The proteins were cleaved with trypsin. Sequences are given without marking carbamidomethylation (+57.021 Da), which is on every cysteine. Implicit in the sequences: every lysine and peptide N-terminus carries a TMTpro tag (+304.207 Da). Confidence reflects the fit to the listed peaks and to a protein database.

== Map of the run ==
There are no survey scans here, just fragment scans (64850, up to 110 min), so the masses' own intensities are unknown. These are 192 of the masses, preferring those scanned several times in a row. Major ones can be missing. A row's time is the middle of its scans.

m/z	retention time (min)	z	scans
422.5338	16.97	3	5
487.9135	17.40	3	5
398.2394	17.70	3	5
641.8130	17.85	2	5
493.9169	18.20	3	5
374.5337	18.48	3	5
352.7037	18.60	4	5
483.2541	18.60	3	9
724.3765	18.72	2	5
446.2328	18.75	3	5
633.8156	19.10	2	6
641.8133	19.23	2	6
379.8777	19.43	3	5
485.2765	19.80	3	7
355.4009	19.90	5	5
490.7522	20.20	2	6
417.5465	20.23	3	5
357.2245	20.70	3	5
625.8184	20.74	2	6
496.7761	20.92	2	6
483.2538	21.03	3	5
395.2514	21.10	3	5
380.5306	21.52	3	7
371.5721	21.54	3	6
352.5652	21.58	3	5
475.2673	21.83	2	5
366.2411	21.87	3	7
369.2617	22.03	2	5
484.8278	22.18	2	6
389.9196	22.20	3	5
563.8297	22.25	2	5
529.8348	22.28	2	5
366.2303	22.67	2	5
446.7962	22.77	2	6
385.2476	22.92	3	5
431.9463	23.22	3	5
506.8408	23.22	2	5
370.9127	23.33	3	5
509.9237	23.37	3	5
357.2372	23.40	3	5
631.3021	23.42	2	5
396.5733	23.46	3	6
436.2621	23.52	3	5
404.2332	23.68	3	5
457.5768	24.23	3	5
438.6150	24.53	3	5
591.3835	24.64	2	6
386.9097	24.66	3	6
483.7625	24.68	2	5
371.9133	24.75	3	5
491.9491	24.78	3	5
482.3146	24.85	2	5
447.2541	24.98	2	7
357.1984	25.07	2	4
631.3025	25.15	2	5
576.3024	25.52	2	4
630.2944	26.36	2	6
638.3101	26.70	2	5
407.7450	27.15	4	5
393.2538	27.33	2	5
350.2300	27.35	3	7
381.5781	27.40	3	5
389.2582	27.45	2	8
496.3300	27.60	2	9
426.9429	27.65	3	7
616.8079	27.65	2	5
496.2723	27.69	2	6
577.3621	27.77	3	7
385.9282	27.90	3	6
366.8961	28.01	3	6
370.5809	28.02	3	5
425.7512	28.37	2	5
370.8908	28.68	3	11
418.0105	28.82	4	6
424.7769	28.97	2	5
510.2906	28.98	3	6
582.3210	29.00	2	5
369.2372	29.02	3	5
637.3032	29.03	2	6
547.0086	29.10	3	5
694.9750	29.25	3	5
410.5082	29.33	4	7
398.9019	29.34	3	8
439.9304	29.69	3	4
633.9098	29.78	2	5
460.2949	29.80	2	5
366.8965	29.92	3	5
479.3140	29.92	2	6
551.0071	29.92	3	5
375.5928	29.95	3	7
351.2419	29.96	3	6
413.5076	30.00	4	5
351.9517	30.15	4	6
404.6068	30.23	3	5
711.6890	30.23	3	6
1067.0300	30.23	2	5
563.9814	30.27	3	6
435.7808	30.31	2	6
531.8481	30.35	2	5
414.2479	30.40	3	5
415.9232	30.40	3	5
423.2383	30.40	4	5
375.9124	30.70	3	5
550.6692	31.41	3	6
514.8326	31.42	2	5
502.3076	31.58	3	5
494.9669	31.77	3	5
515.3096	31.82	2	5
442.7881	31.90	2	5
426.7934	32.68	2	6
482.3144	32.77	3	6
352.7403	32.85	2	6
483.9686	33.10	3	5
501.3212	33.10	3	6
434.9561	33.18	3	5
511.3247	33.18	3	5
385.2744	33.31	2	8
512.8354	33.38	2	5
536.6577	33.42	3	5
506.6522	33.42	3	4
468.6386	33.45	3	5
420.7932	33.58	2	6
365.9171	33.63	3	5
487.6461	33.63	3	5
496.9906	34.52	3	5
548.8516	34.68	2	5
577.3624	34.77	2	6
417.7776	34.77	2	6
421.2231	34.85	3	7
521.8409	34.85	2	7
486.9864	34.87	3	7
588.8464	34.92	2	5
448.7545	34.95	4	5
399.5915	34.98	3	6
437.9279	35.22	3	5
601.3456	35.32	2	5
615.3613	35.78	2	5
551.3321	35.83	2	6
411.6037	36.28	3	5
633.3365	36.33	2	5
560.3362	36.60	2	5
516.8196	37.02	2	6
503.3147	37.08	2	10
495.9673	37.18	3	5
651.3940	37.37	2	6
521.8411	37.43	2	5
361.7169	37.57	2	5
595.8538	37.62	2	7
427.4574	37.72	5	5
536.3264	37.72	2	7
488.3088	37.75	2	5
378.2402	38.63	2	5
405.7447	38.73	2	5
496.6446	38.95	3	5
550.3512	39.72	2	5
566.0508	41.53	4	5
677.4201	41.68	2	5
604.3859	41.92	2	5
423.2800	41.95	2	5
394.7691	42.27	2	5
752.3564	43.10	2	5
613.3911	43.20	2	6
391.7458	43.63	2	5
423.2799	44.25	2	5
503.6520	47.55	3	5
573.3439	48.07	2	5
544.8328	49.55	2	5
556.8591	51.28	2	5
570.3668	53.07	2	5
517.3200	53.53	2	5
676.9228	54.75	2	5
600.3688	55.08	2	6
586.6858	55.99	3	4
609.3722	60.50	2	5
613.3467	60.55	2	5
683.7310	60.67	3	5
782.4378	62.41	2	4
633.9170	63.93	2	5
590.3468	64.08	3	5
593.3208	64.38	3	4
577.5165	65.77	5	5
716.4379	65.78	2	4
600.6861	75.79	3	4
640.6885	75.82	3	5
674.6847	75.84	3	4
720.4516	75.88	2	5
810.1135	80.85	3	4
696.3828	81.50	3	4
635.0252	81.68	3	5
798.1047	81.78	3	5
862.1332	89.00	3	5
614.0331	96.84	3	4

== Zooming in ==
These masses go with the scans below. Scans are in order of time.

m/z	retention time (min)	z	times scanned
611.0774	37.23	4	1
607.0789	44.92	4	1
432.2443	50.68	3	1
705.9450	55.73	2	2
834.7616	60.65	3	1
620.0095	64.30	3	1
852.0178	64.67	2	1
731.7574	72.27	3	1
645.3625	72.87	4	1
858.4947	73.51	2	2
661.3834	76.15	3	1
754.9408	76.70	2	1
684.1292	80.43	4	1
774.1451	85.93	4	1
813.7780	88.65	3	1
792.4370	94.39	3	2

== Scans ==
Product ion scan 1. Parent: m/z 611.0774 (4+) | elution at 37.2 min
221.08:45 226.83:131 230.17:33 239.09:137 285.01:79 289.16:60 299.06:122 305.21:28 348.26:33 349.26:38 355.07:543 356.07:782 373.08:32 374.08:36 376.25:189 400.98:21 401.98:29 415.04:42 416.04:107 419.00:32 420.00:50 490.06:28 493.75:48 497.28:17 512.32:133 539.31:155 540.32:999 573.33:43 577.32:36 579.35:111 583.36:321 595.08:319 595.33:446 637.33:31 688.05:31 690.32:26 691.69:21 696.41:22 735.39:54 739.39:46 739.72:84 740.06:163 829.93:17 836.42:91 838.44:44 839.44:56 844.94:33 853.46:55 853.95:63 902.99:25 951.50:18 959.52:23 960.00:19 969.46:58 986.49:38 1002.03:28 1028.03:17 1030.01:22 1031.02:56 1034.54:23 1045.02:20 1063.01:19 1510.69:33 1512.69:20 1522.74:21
Annotated peaks: 289.16 = y2 +NR; 986.49 = y8; 493.75 = y8++; 497.28 = y10+++ +AK; 853.46 = y12++ +SE; 902.99 = y13++ +V; 960.00 = y14++ +N; 376.25 = b1 +A; 637.33 = b3 +M[Oxidation]N; 969.46 = y8-NH3; 844.94 = y12-NH3++; 951.50 = y14-NH3++; 573.33 = b3-CH4SO; 959.52 = b7-CH4SO; 348.26 = a1; 595.08 = prec-CH4SO++++; 305.21 = cleaved tag; 595.33 = prec-CH4SO++++ M+1
Sequences that fit:
1. AM[Oxidation]NVSEAKPM[Oxidation]APRENR	strong

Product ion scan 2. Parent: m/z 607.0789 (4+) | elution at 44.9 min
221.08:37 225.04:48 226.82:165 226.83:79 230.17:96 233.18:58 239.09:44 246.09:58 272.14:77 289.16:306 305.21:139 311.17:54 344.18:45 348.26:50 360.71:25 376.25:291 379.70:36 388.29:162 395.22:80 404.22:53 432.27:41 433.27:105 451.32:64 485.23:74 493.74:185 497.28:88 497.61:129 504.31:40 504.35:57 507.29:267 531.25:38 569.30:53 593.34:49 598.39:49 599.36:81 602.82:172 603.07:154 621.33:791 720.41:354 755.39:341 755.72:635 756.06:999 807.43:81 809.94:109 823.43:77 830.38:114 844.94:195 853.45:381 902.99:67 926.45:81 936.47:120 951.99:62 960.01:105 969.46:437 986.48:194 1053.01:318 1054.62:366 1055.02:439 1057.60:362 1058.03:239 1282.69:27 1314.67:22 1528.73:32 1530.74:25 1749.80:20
Relative to scan 1, this peptide measures about 15.99 Da lighter. Shared peaks include scan 1's b1, y2, y8, y8++, y10+++, y12++, y13++ and y14++. Shifted by that mass: that scan's b3 to 621.33.
Annotated peaks: 289.16 = y2 +NR; 986.48 = y8; 493.74 = y8++; 497.28 = y10+++ +AK; 809.94 = y11++ +E; 853.45 = y12++ +S; 569.30 = y12+++; 902.99 = y13++ +V; 960.01 = y14++ +N; 376.25 = b1 +A; 507.29 = b2 +M; 621.33 = b3 +N; 807.43 = b5 +VS; 936.47 = b6 +E; 272.14 = y2-NH3; 969.46 = y8-NH3; 485.23 = y8-NH3++; 844.94 = y12-NH3++; 348.26 = a1; 593.34 = a3; 602.82 = prec-NH3++++; 246.09 = internal MN; 504.35 = internal AK; 305.21 = cleaved tag; 497.61 = y10+++ M+1; 603.07 = prec-NH3++++ M+1
Sequences that fit:
1. AMNVSEAKPM[Oxidation]APRENR	very strong

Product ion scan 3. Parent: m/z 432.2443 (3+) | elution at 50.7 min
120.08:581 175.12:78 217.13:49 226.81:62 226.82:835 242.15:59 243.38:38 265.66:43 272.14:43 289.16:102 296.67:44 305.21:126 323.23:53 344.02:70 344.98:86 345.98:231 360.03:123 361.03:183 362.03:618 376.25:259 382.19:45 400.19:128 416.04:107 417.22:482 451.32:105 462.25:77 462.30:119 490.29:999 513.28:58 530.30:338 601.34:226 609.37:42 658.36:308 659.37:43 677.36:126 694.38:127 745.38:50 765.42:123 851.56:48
Annotated peaks: 175.12 = y1 +R; 289.16 = y2 +N; 417.22 = y3 +Q; 530.30 = y4 +L; 265.66 = y4++; 601.34 = y5 +A; 658.36 = y6 +G; 376.25 = b1 +A; 490.29 = b2 +N; 694.38 = b4 +FG; 765.42 = b5 +A; 272.14 = y2-NH3; 400.19 = y3-NH3; 513.28 = y4-NH3; 677.36 = b4-NH3; 462.30 = a2; 609.37 = a3; 242.15 = internal LQ; 120.08 = F immonium; 305.21 = cleaved tag
Sequences that fit:
1. ANFGALQNR	very strong

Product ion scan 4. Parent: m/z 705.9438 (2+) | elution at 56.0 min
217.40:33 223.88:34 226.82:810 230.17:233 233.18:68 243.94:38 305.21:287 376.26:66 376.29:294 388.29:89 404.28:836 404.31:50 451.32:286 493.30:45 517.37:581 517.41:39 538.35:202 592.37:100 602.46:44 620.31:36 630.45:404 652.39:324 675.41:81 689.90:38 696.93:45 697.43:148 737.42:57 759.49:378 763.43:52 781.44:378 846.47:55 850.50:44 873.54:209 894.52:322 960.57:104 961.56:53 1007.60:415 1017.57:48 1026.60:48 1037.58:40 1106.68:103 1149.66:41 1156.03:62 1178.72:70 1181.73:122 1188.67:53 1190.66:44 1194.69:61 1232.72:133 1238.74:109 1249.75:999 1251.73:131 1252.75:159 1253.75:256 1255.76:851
Annotated peaks: 451.32 = y1 +K; 538.35 = y2 +S; 652.39 = y3 +N; 781.44 = y4 +E; 894.52 = y5 +I; 1007.60 = y6 +I; 404.28 = b1 +V; 517.37 = b2 +I; 630.45 = b3 +I; 759.49 = b4 +E; 873.54 = b5 +N; 960.57 = b6 +S; 763.43 = y4-H2O; 376.29 = a1; 602.46 = a3; 697.43 = prec-NH3++; 305.21 = cleaved tag
Sequences that fit:
1. VIIENSK	very strong

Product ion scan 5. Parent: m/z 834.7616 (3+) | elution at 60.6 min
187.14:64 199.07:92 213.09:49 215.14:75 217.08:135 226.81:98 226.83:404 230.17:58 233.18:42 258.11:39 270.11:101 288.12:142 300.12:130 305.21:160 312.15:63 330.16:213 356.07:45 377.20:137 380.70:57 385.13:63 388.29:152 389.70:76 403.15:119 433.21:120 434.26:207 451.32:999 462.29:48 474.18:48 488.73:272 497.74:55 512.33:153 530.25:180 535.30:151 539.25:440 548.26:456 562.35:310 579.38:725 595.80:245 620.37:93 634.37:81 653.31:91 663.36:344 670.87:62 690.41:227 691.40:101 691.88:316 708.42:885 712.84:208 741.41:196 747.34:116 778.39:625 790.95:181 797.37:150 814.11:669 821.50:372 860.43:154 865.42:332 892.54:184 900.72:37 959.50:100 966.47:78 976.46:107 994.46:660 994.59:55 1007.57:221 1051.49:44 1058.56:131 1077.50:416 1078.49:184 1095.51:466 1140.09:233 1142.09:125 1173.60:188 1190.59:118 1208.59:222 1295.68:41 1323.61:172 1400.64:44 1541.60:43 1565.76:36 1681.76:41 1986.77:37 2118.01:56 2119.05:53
Annotated peaks: 451.32 = y1 +K; 579.38 = y2 +Q; 708.42 = y3 +E; 821.50 = y4 +L; 892.54 = y5 +A; 1007.57 = y6 +D; 434.26 = b1 +E; 535.30 = b2 +T; 663.36 = b3 +Q; 778.39 = b4 +D; 865.42 = b5 +S; 994.46 = b6 +E; 1095.51 = b7 +T; 1208.59 = b8 +L; 1323.61 = b9 +D; 562.35 = y2-NH3; 690.41 = y3-H2O; 691.40 = y3-NH3; 976.46 = b6-H2O; 1077.50 = b7-H2O; 1078.49 = b7-NH3; 1190.59 = b8-H2O; 966.47 = a6; 187.14 = internal TL-CO; 199.07 = internal SE-H2O; 215.14 = internal TL; 217.08 = internal SE; 258.11 = internal EQ; 270.11 = internal DTA-H2O; 288.12 = internal DTA; 312.15 = internal TLD-H2O; 330.16 = internal TLD; 403.15 = internal DTAD; 305.21 = cleaved tag
Sequences that fit:
1. ETQDSETLDTADALEQK	very strong

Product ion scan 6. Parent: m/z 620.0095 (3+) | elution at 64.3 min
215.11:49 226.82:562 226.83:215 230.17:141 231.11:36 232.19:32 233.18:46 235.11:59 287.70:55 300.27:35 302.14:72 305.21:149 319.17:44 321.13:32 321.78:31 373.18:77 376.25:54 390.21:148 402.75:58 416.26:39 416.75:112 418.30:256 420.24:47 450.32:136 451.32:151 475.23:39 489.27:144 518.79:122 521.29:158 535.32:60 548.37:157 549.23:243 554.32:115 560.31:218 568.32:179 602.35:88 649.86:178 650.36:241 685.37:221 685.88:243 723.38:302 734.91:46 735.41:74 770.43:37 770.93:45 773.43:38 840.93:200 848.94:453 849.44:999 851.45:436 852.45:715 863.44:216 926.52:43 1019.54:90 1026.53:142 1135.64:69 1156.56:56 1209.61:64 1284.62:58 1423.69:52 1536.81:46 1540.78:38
Annotated peaks: 319.17 = y3 +SGR; 390.21 = y4 +A; 489.27 = y5 +V; 560.31 = y6 +A; 723.38 = y7 +Y; 1026.53 = y10 +FGV; 1284.62 = y12 +EE; 418.30 = b1 +L; 287.70 = b2++ +R; 416.75 = b4++ +EE; 518.79 = b6++ +FG; 1135.64 = b7 +V; 568.32 = b7++; 649.86 = b8++ +Y; 685.37 = b9++ +A; 734.91 = b10++ +V; 770.43 = b11++ +A; 215.11 = y2-NH3; 302.14 = y3-NH3; 373.18 = y4-NH3; 1423.69 = y13-NH3; 1019.54 = b6-NH3; 305.21 = cleaved tag; 650.36 = b8++ M+1; 685.88 = b9++ M+1; 735.41 = b10++ M+1; 770.93 = b11++ M+1
Sequences that fit:
1. LREEFGVYAVASGR	very strong

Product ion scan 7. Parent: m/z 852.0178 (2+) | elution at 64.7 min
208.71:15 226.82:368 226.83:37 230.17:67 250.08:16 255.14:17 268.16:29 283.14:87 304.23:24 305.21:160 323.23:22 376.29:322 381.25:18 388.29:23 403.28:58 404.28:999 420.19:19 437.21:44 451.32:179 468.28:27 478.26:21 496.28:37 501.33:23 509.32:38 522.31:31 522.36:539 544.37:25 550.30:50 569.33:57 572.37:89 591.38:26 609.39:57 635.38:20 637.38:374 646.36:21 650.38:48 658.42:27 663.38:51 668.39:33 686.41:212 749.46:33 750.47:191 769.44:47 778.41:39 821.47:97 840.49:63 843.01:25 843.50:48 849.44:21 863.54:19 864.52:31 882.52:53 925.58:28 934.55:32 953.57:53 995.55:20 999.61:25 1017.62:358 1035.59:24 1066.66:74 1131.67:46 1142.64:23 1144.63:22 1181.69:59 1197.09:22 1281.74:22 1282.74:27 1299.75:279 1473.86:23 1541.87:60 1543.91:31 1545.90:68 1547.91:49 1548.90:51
Annotated peaks: 451.32 = y1 +K; 522.36 = y2 +A; 637.38 = y3 +N[Deamidated]; 750.47 = y4 +L; 863.54 = y5 +I; 1017.62 = y7 +PG; 509.32 = y7++; 1131.67 = y8 +N; 1299.75 = y10 +PA; 650.38 = y10++; 404.28 = b1 +V; 501.33 = b2 +P; 572.37 = b3 +A; 686.41 = b4 +N; 840.49 = b6 +PG; 953.57 = b7 +I; 1066.66 = b8 +L; 1181.69 = b9 +N[Deamidated]; 1282.74 = y10-NH3; 376.29 = a1; 544.37 = a3; 658.42 = a4; 925.58 = a7; 843.01 = prec-H2O++; 843.50 = prec-NH3++; 268.16 = internal PGI; 283.14 = internal PAN; 381.25 = internal PGIL; 437.21 = internal PANPG; 496.28 = internal PGILN[Deamidated]; 550.30 = internal PANPGI; 305.21 = cleaved tag
Sequences that fit:
1. VPANPGILN[Deamidated]AK	very strong

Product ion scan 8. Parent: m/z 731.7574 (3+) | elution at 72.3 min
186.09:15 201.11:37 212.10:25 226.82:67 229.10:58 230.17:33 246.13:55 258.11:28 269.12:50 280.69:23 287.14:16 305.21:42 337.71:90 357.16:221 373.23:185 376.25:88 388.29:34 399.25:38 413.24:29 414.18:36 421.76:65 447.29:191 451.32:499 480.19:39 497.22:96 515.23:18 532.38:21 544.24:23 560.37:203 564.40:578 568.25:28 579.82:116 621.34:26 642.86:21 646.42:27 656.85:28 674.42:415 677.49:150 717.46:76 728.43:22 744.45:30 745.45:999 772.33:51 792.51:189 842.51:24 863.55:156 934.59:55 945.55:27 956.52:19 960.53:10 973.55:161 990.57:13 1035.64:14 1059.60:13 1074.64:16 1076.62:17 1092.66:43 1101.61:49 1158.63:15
Annotated peaks: 451.32 = y1 +K; 564.40 = y2 +I; 677.49 = y3 +I; 792.51 = y4 +D; 863.55 = y5 +A; 934.59 = y6 +A; 1035.64 = y7 +T; 1092.66 = y8 +G; 376.25 = b1 +A; 447.29 = b2 +A; 560.37 = b3 +I; 674.42 = b4 +N; 745.45 = b5 +A; 842.51 = b6 +P; 973.55 = b7 +M; 1101.61 = b8 +Q; 1158.63 = b9 +G; 1074.64 = y8-H2O; 728.43 = b5-NH3; 956.52 = b7-NH3; 532.38 = a3; 646.42 = a4; 717.46 = a5; 945.55 = a7; 186.09 = internal NA; 201.11 = internal PM-CO; 229.10 = internal PM; 258.11 = internal AAD; 269.12 = internal QGT-H2O; 287.14 = internal QGT; 357.16 = internal PMQ; 413.24 = internal ADII; 414.18 = internal NAPM; 515.23 = internal PMQGT; 305.21 = cleaved tag
Sequences that fit:
1. AAINAPMQGTAADIIK	very strong

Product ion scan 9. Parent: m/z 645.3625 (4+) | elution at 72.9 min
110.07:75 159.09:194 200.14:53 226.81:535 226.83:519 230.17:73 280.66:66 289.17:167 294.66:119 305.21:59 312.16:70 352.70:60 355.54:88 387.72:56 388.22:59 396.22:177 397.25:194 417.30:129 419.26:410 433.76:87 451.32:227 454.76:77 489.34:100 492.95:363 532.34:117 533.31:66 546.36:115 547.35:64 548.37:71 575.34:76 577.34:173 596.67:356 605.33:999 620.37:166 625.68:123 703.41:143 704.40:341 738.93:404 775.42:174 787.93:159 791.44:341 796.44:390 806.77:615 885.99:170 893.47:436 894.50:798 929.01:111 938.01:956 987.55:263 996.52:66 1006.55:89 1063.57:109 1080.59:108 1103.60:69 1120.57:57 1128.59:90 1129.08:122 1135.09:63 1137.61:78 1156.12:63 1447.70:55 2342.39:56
Annotated peaks: 397.25 = y4++; 454.76 = y5++ +D; 355.54 = y6+++ +R; 703.41 = y9++ +IVE; 738.93 = y10++ +A; 492.95 = y10+++; 796.44 = y11++ +D; 894.50 = y13++ +PV; 596.67 = y13+++; 938.01 = y14++ +S; 625.68 = y14+++; 1080.59 = y16++ +WV; 419.26 = b1 +N; 605.33 = b2 +W; 704.40 = b3 +V; 791.44 = b4 +S; 987.55 = b6 +PV; 893.47 = b13++; 787.93 = y11-NH3++; 885.99 = y13-NH3++; 929.01 = y14-H2O++; 577.34 = a2; 312.16 = internal PVD; 159.09 = W immonium; 305.21 = cleaved tag
Sequences that fit:
1. NWVSPVDAIVERDEKGR	very strong

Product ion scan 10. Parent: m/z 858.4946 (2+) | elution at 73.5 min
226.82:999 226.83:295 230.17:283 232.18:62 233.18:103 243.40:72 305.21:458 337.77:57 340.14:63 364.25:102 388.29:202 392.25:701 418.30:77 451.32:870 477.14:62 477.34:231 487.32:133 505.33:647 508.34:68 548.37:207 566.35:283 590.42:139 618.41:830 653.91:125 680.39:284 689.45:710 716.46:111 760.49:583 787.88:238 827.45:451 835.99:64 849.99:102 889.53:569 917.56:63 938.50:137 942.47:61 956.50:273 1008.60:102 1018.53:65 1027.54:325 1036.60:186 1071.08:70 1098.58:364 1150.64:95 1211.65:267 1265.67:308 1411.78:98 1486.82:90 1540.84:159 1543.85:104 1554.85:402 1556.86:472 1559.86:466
Annotated peaks: 451.32 = y1 +K; 566.35 = y2 +D; 680.39 = y3 +N; 827.45 = y4 +F; 956.50 = y5 +E; 1027.54 = y6 +A; 1098.58 = y7 +A; 1211.65 = y8 +L; 392.25 = b1 +S; 505.33 = b2 +I; 618.41 = b3 +L; 689.45 = b4 +A; 760.49 = b5 +A; 889.53 = b6 +E; 1036.60 = b7 +F; 1150.64 = b8 +N; 1265.67 = b9 +D; 938.50 = y5-H2O; 487.32 = b2-H2O; 364.25 = a1; 477.34 = a2; 590.42 = a3; 1008.60 = a7; 849.99 = prec-NH3++; 305.21 = cleaved tag
Sequences that fit:
1. SILAAEFNDK	very strong

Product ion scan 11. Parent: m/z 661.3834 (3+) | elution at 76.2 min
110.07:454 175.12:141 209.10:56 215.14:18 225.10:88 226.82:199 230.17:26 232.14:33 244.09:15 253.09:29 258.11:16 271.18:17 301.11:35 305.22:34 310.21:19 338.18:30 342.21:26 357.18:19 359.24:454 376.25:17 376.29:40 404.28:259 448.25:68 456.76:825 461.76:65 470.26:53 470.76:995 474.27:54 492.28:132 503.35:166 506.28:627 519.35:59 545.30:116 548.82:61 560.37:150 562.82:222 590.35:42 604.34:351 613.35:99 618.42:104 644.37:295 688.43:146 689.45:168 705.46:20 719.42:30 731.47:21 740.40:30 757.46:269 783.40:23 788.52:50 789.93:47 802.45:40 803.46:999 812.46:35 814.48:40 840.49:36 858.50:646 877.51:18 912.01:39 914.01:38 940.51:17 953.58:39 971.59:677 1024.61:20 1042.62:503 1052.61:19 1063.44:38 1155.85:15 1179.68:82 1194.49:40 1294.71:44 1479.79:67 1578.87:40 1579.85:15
Annotated peaks: 175.12 = y1 +R; 359.24 = y3 +AI; 474.27 = y4 +D; 545.30 = y5 +A; 644.37 = y6 +V; 757.46 = y7 +I; 858.50 = y8 +T; 971.59 = y9 +L; 1042.62 = y10 +A; 1179.68 = y11 +H; 590.35 = y11++; 1294.71 = y12 +D; 1479.79 = y14 +GQ; 740.40 = y14++; 1578.87 = y15 +V; 789.93 = y15++; 404.28 = b1 +V; 503.35 = b2 +V; 560.37 = b3 +G; 688.43 = b4 +Q; 803.46 = b5 +D; 940.51 = b6 +H; 470.76 = b6++; 506.28 = b7++ +A; 562.82 = b8++ +L; 613.35 = b9++ +T; 719.42 = b11++ +IV; 812.46 = b13++ +AD; 271.18 = y2-NH3; 342.21 = y3-NH3; 840.49 = y8-H2O; 953.58 = y9-H2O; 1024.61 = y10-H2O; 461.76 = b6-H2O++; 604.34 = b9-H2O++; 376.29 = a1; 209.10 = internal HA; 215.14 = internal LT; 225.10 = internal DH-CO; 244.09 = internal QD; 253.09 = internal DH; 258.11 = internal ADA; 301.11 = internal GQD; 357.18 = internal VADA; 110.07 = H immonium; 305.22 = cleaved tag
Sequences that fit:
1. VVGQDHALTIVADAIR	very strong

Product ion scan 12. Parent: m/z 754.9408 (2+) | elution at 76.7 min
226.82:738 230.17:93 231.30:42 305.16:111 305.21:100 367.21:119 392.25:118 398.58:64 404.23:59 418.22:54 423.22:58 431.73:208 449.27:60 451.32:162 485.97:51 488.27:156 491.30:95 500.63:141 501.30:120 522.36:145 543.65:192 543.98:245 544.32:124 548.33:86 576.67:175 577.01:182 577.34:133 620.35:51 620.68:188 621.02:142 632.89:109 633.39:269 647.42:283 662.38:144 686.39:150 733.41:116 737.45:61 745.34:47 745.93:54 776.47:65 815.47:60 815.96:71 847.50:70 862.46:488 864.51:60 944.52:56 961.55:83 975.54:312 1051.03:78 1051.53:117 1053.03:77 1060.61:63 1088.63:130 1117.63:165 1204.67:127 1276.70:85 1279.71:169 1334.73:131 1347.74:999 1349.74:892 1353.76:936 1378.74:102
Annotated peaks: 647.42 = y5; 776.47 = y6 +E; 847.50 = y7 +A; 961.55 = y8 +N; 1060.61 = y9 +V; 1117.63 = y10 +G; 392.25 = b1 +S; 449.27 = b2 +G; 548.33 = b3 +V; 662.38 = b4 +N; 733.41 = b5 +A; 862.46 = b6 +E; 975.54 = b7 +I; 1088.63 = b8 +L; 305.16 = y2-NH3; 404.23 = y3-NH3; 944.52 = y8-NH3; 745.93 = prec-H2O++; 305.21 = cleaved tag
Sequences that fit:
1. SGVNAEILVFR	very strong

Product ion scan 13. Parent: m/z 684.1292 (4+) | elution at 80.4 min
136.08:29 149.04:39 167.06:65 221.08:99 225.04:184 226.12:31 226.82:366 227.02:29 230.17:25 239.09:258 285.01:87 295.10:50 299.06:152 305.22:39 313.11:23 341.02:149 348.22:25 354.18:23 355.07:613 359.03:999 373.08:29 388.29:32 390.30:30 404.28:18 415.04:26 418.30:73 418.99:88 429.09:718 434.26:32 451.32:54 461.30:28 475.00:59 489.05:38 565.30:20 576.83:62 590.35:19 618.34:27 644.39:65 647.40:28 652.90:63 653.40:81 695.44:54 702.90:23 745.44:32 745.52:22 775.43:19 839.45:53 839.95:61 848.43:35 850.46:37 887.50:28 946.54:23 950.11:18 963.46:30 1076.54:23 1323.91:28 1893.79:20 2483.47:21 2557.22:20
Annotated peaks: 618.34 = y5; 848.43 = y7 +TE; 963.46 = y8 +D; 1076.54 = y9 +L; 418.30 = b1 +L; 644.39 = b3 +PE; 775.43 = b4 +M; 652.90 = b6++ +PK; 390.30 = a1; 305.22 = cleaved tag; 653.40 = b6++ M+1
Sequences that fit:
1. LPEMPKPQQLDTEMAQLR	strong

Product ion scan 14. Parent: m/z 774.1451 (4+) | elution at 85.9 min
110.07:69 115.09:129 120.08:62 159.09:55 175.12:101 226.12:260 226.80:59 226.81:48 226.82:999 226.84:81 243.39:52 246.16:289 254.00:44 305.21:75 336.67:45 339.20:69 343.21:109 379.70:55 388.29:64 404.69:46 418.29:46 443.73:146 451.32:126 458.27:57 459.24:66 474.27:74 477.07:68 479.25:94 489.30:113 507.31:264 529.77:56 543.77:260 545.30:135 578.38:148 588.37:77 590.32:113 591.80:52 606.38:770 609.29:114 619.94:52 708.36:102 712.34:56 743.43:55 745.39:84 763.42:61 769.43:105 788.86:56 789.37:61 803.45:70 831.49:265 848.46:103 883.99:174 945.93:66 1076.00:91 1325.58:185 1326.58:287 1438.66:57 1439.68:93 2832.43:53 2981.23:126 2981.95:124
Annotated peaks: 175.12 = y1 +R; 246.16 = y2 +A; 474.27 = y4 +LD; 545.30 = y5 +A; 708.36 = y6 +Y; 1325.58 = y12; 1438.66 = y13 +I; 507.31 = b2 +TT; 606.38 = b3 +V; 831.49 = b5 +PQ; 489.30 = b2-H2O; 588.37 = b3-H2O; 578.38 = a3; 339.20 = internal PQI; 110.07 = H immonium; 120.08 = F immonium; 305.21 = cleaved tag; 1326.58 = y12 M+1
Sequences that fit:
1. TTVPQIFIDAQHIGGCDDLYALDAR	strong

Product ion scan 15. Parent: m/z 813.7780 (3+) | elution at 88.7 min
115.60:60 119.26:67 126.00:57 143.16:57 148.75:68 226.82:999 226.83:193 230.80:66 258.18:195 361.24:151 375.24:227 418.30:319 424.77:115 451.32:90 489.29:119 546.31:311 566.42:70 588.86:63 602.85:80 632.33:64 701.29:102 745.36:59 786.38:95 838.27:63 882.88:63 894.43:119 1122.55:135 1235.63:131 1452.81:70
Annotated peaks: 632.33 = y5; 894.43 = y7 +FD; 1122.55 = y9 +LD; 1235.63 = y10 +I; 418.30 = b1 +I; 375.24 = b4++ +PPH; 424.77 = b5++ +V; 489.29 = b6++ +E; 546.31 = b7++ +N; 602.85 = b8++ +I
Sequences that fit:
1. IPPHVENIILDFDSLEQR	very strong

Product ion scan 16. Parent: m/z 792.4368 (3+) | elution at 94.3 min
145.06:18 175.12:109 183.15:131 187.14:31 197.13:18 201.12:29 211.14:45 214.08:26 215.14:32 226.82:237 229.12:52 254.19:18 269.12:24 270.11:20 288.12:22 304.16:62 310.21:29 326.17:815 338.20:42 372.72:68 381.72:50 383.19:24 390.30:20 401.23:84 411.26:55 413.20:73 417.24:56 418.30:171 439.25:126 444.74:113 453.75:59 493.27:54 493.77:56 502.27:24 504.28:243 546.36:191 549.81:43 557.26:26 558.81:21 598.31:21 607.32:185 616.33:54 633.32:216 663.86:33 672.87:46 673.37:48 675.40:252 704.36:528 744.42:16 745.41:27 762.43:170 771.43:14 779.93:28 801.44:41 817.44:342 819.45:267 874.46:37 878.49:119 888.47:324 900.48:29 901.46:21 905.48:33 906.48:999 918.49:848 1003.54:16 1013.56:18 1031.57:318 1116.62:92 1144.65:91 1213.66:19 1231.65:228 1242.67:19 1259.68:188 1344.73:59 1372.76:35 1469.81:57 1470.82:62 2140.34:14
Annotated peaks: 175.12 = y1 +R; 304.16 = y2 +E; 417.24 = y3 +L; 504.28 = y4 +S; 633.32 = y5 +E; 704.36 = y6 +A; 817.44 = y7 +L; 918.49 = y8 +T; 1031.57 = y9 +I; 1144.65 = y10 +L; 1259.68 = y11 +D; 1372.76 = y12 +I; 1469.81 = y13 +P; 418.30 = b1 +L; 546.36 = b2 +Q; 675.40 = b3 +E; 762.43 = b4 +S; 819.45 = b5 +G; 906.48 = b6 +S; 1003.54 = b7 +P; 1116.62 = b8 +I; 1231.65 = b9 +D; 1344.73 = b10 +L; 900.48 = y8-H2O; 901.46 = y8-NH3; 1013.56 = y9-H2O; 744.42 = b4-H2O; 801.44 = b5-H2O; 888.47 = b6-H2O; 390.30 = a1; 878.49 = a6; 145.06 = internal SG; 183.15 = internal PI-CO; 187.14 = internal IT-CO; 197.13 = internal IT-H2O; 201.12 = internal SL; 211.14 = internal PI; 215.14 = internal IT; 229.12 = internal ID; 270.11 = internal AES-H2O; 288.12 = internal AES; 326.17 = internal PID; 413.20 = internal SPID; 439.25 = internal PIDL; 1470.82 = y13 M+1
Sequences that fit:
1. LQESGSPIDLITLAESLER	very strong

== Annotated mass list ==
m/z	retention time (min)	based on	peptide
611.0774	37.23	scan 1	AM[Oxidation]NVSEAKPM[Oxidation]APRENR
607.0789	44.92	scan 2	AMNVSEAKPM[Oxidation]APRENR
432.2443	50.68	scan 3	ANFGALQNR
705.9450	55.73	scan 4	VIIENSK
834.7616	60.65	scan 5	ETQDSETLDTADALEQK
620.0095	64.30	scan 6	LREEFGVYAVASGR
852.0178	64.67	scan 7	VPANPGILN[Deamidated]AK
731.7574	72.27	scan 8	AAINAPMQGTAADIIK
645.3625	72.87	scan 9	NWVSPVDAIVERDEKGR
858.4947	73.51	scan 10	SILAAEFNDK
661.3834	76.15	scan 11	VVGQDHALTIVADAIR
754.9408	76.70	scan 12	SGVNAEILVFR
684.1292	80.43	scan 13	LPEMPKPQQLDTEMAQLR
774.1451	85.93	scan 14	TTVPQIFIDAQHIGGCDDLYALDAR
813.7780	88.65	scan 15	IPPHVENIILDFDSLEQR
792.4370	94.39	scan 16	LQESGSPIDLITLAESLER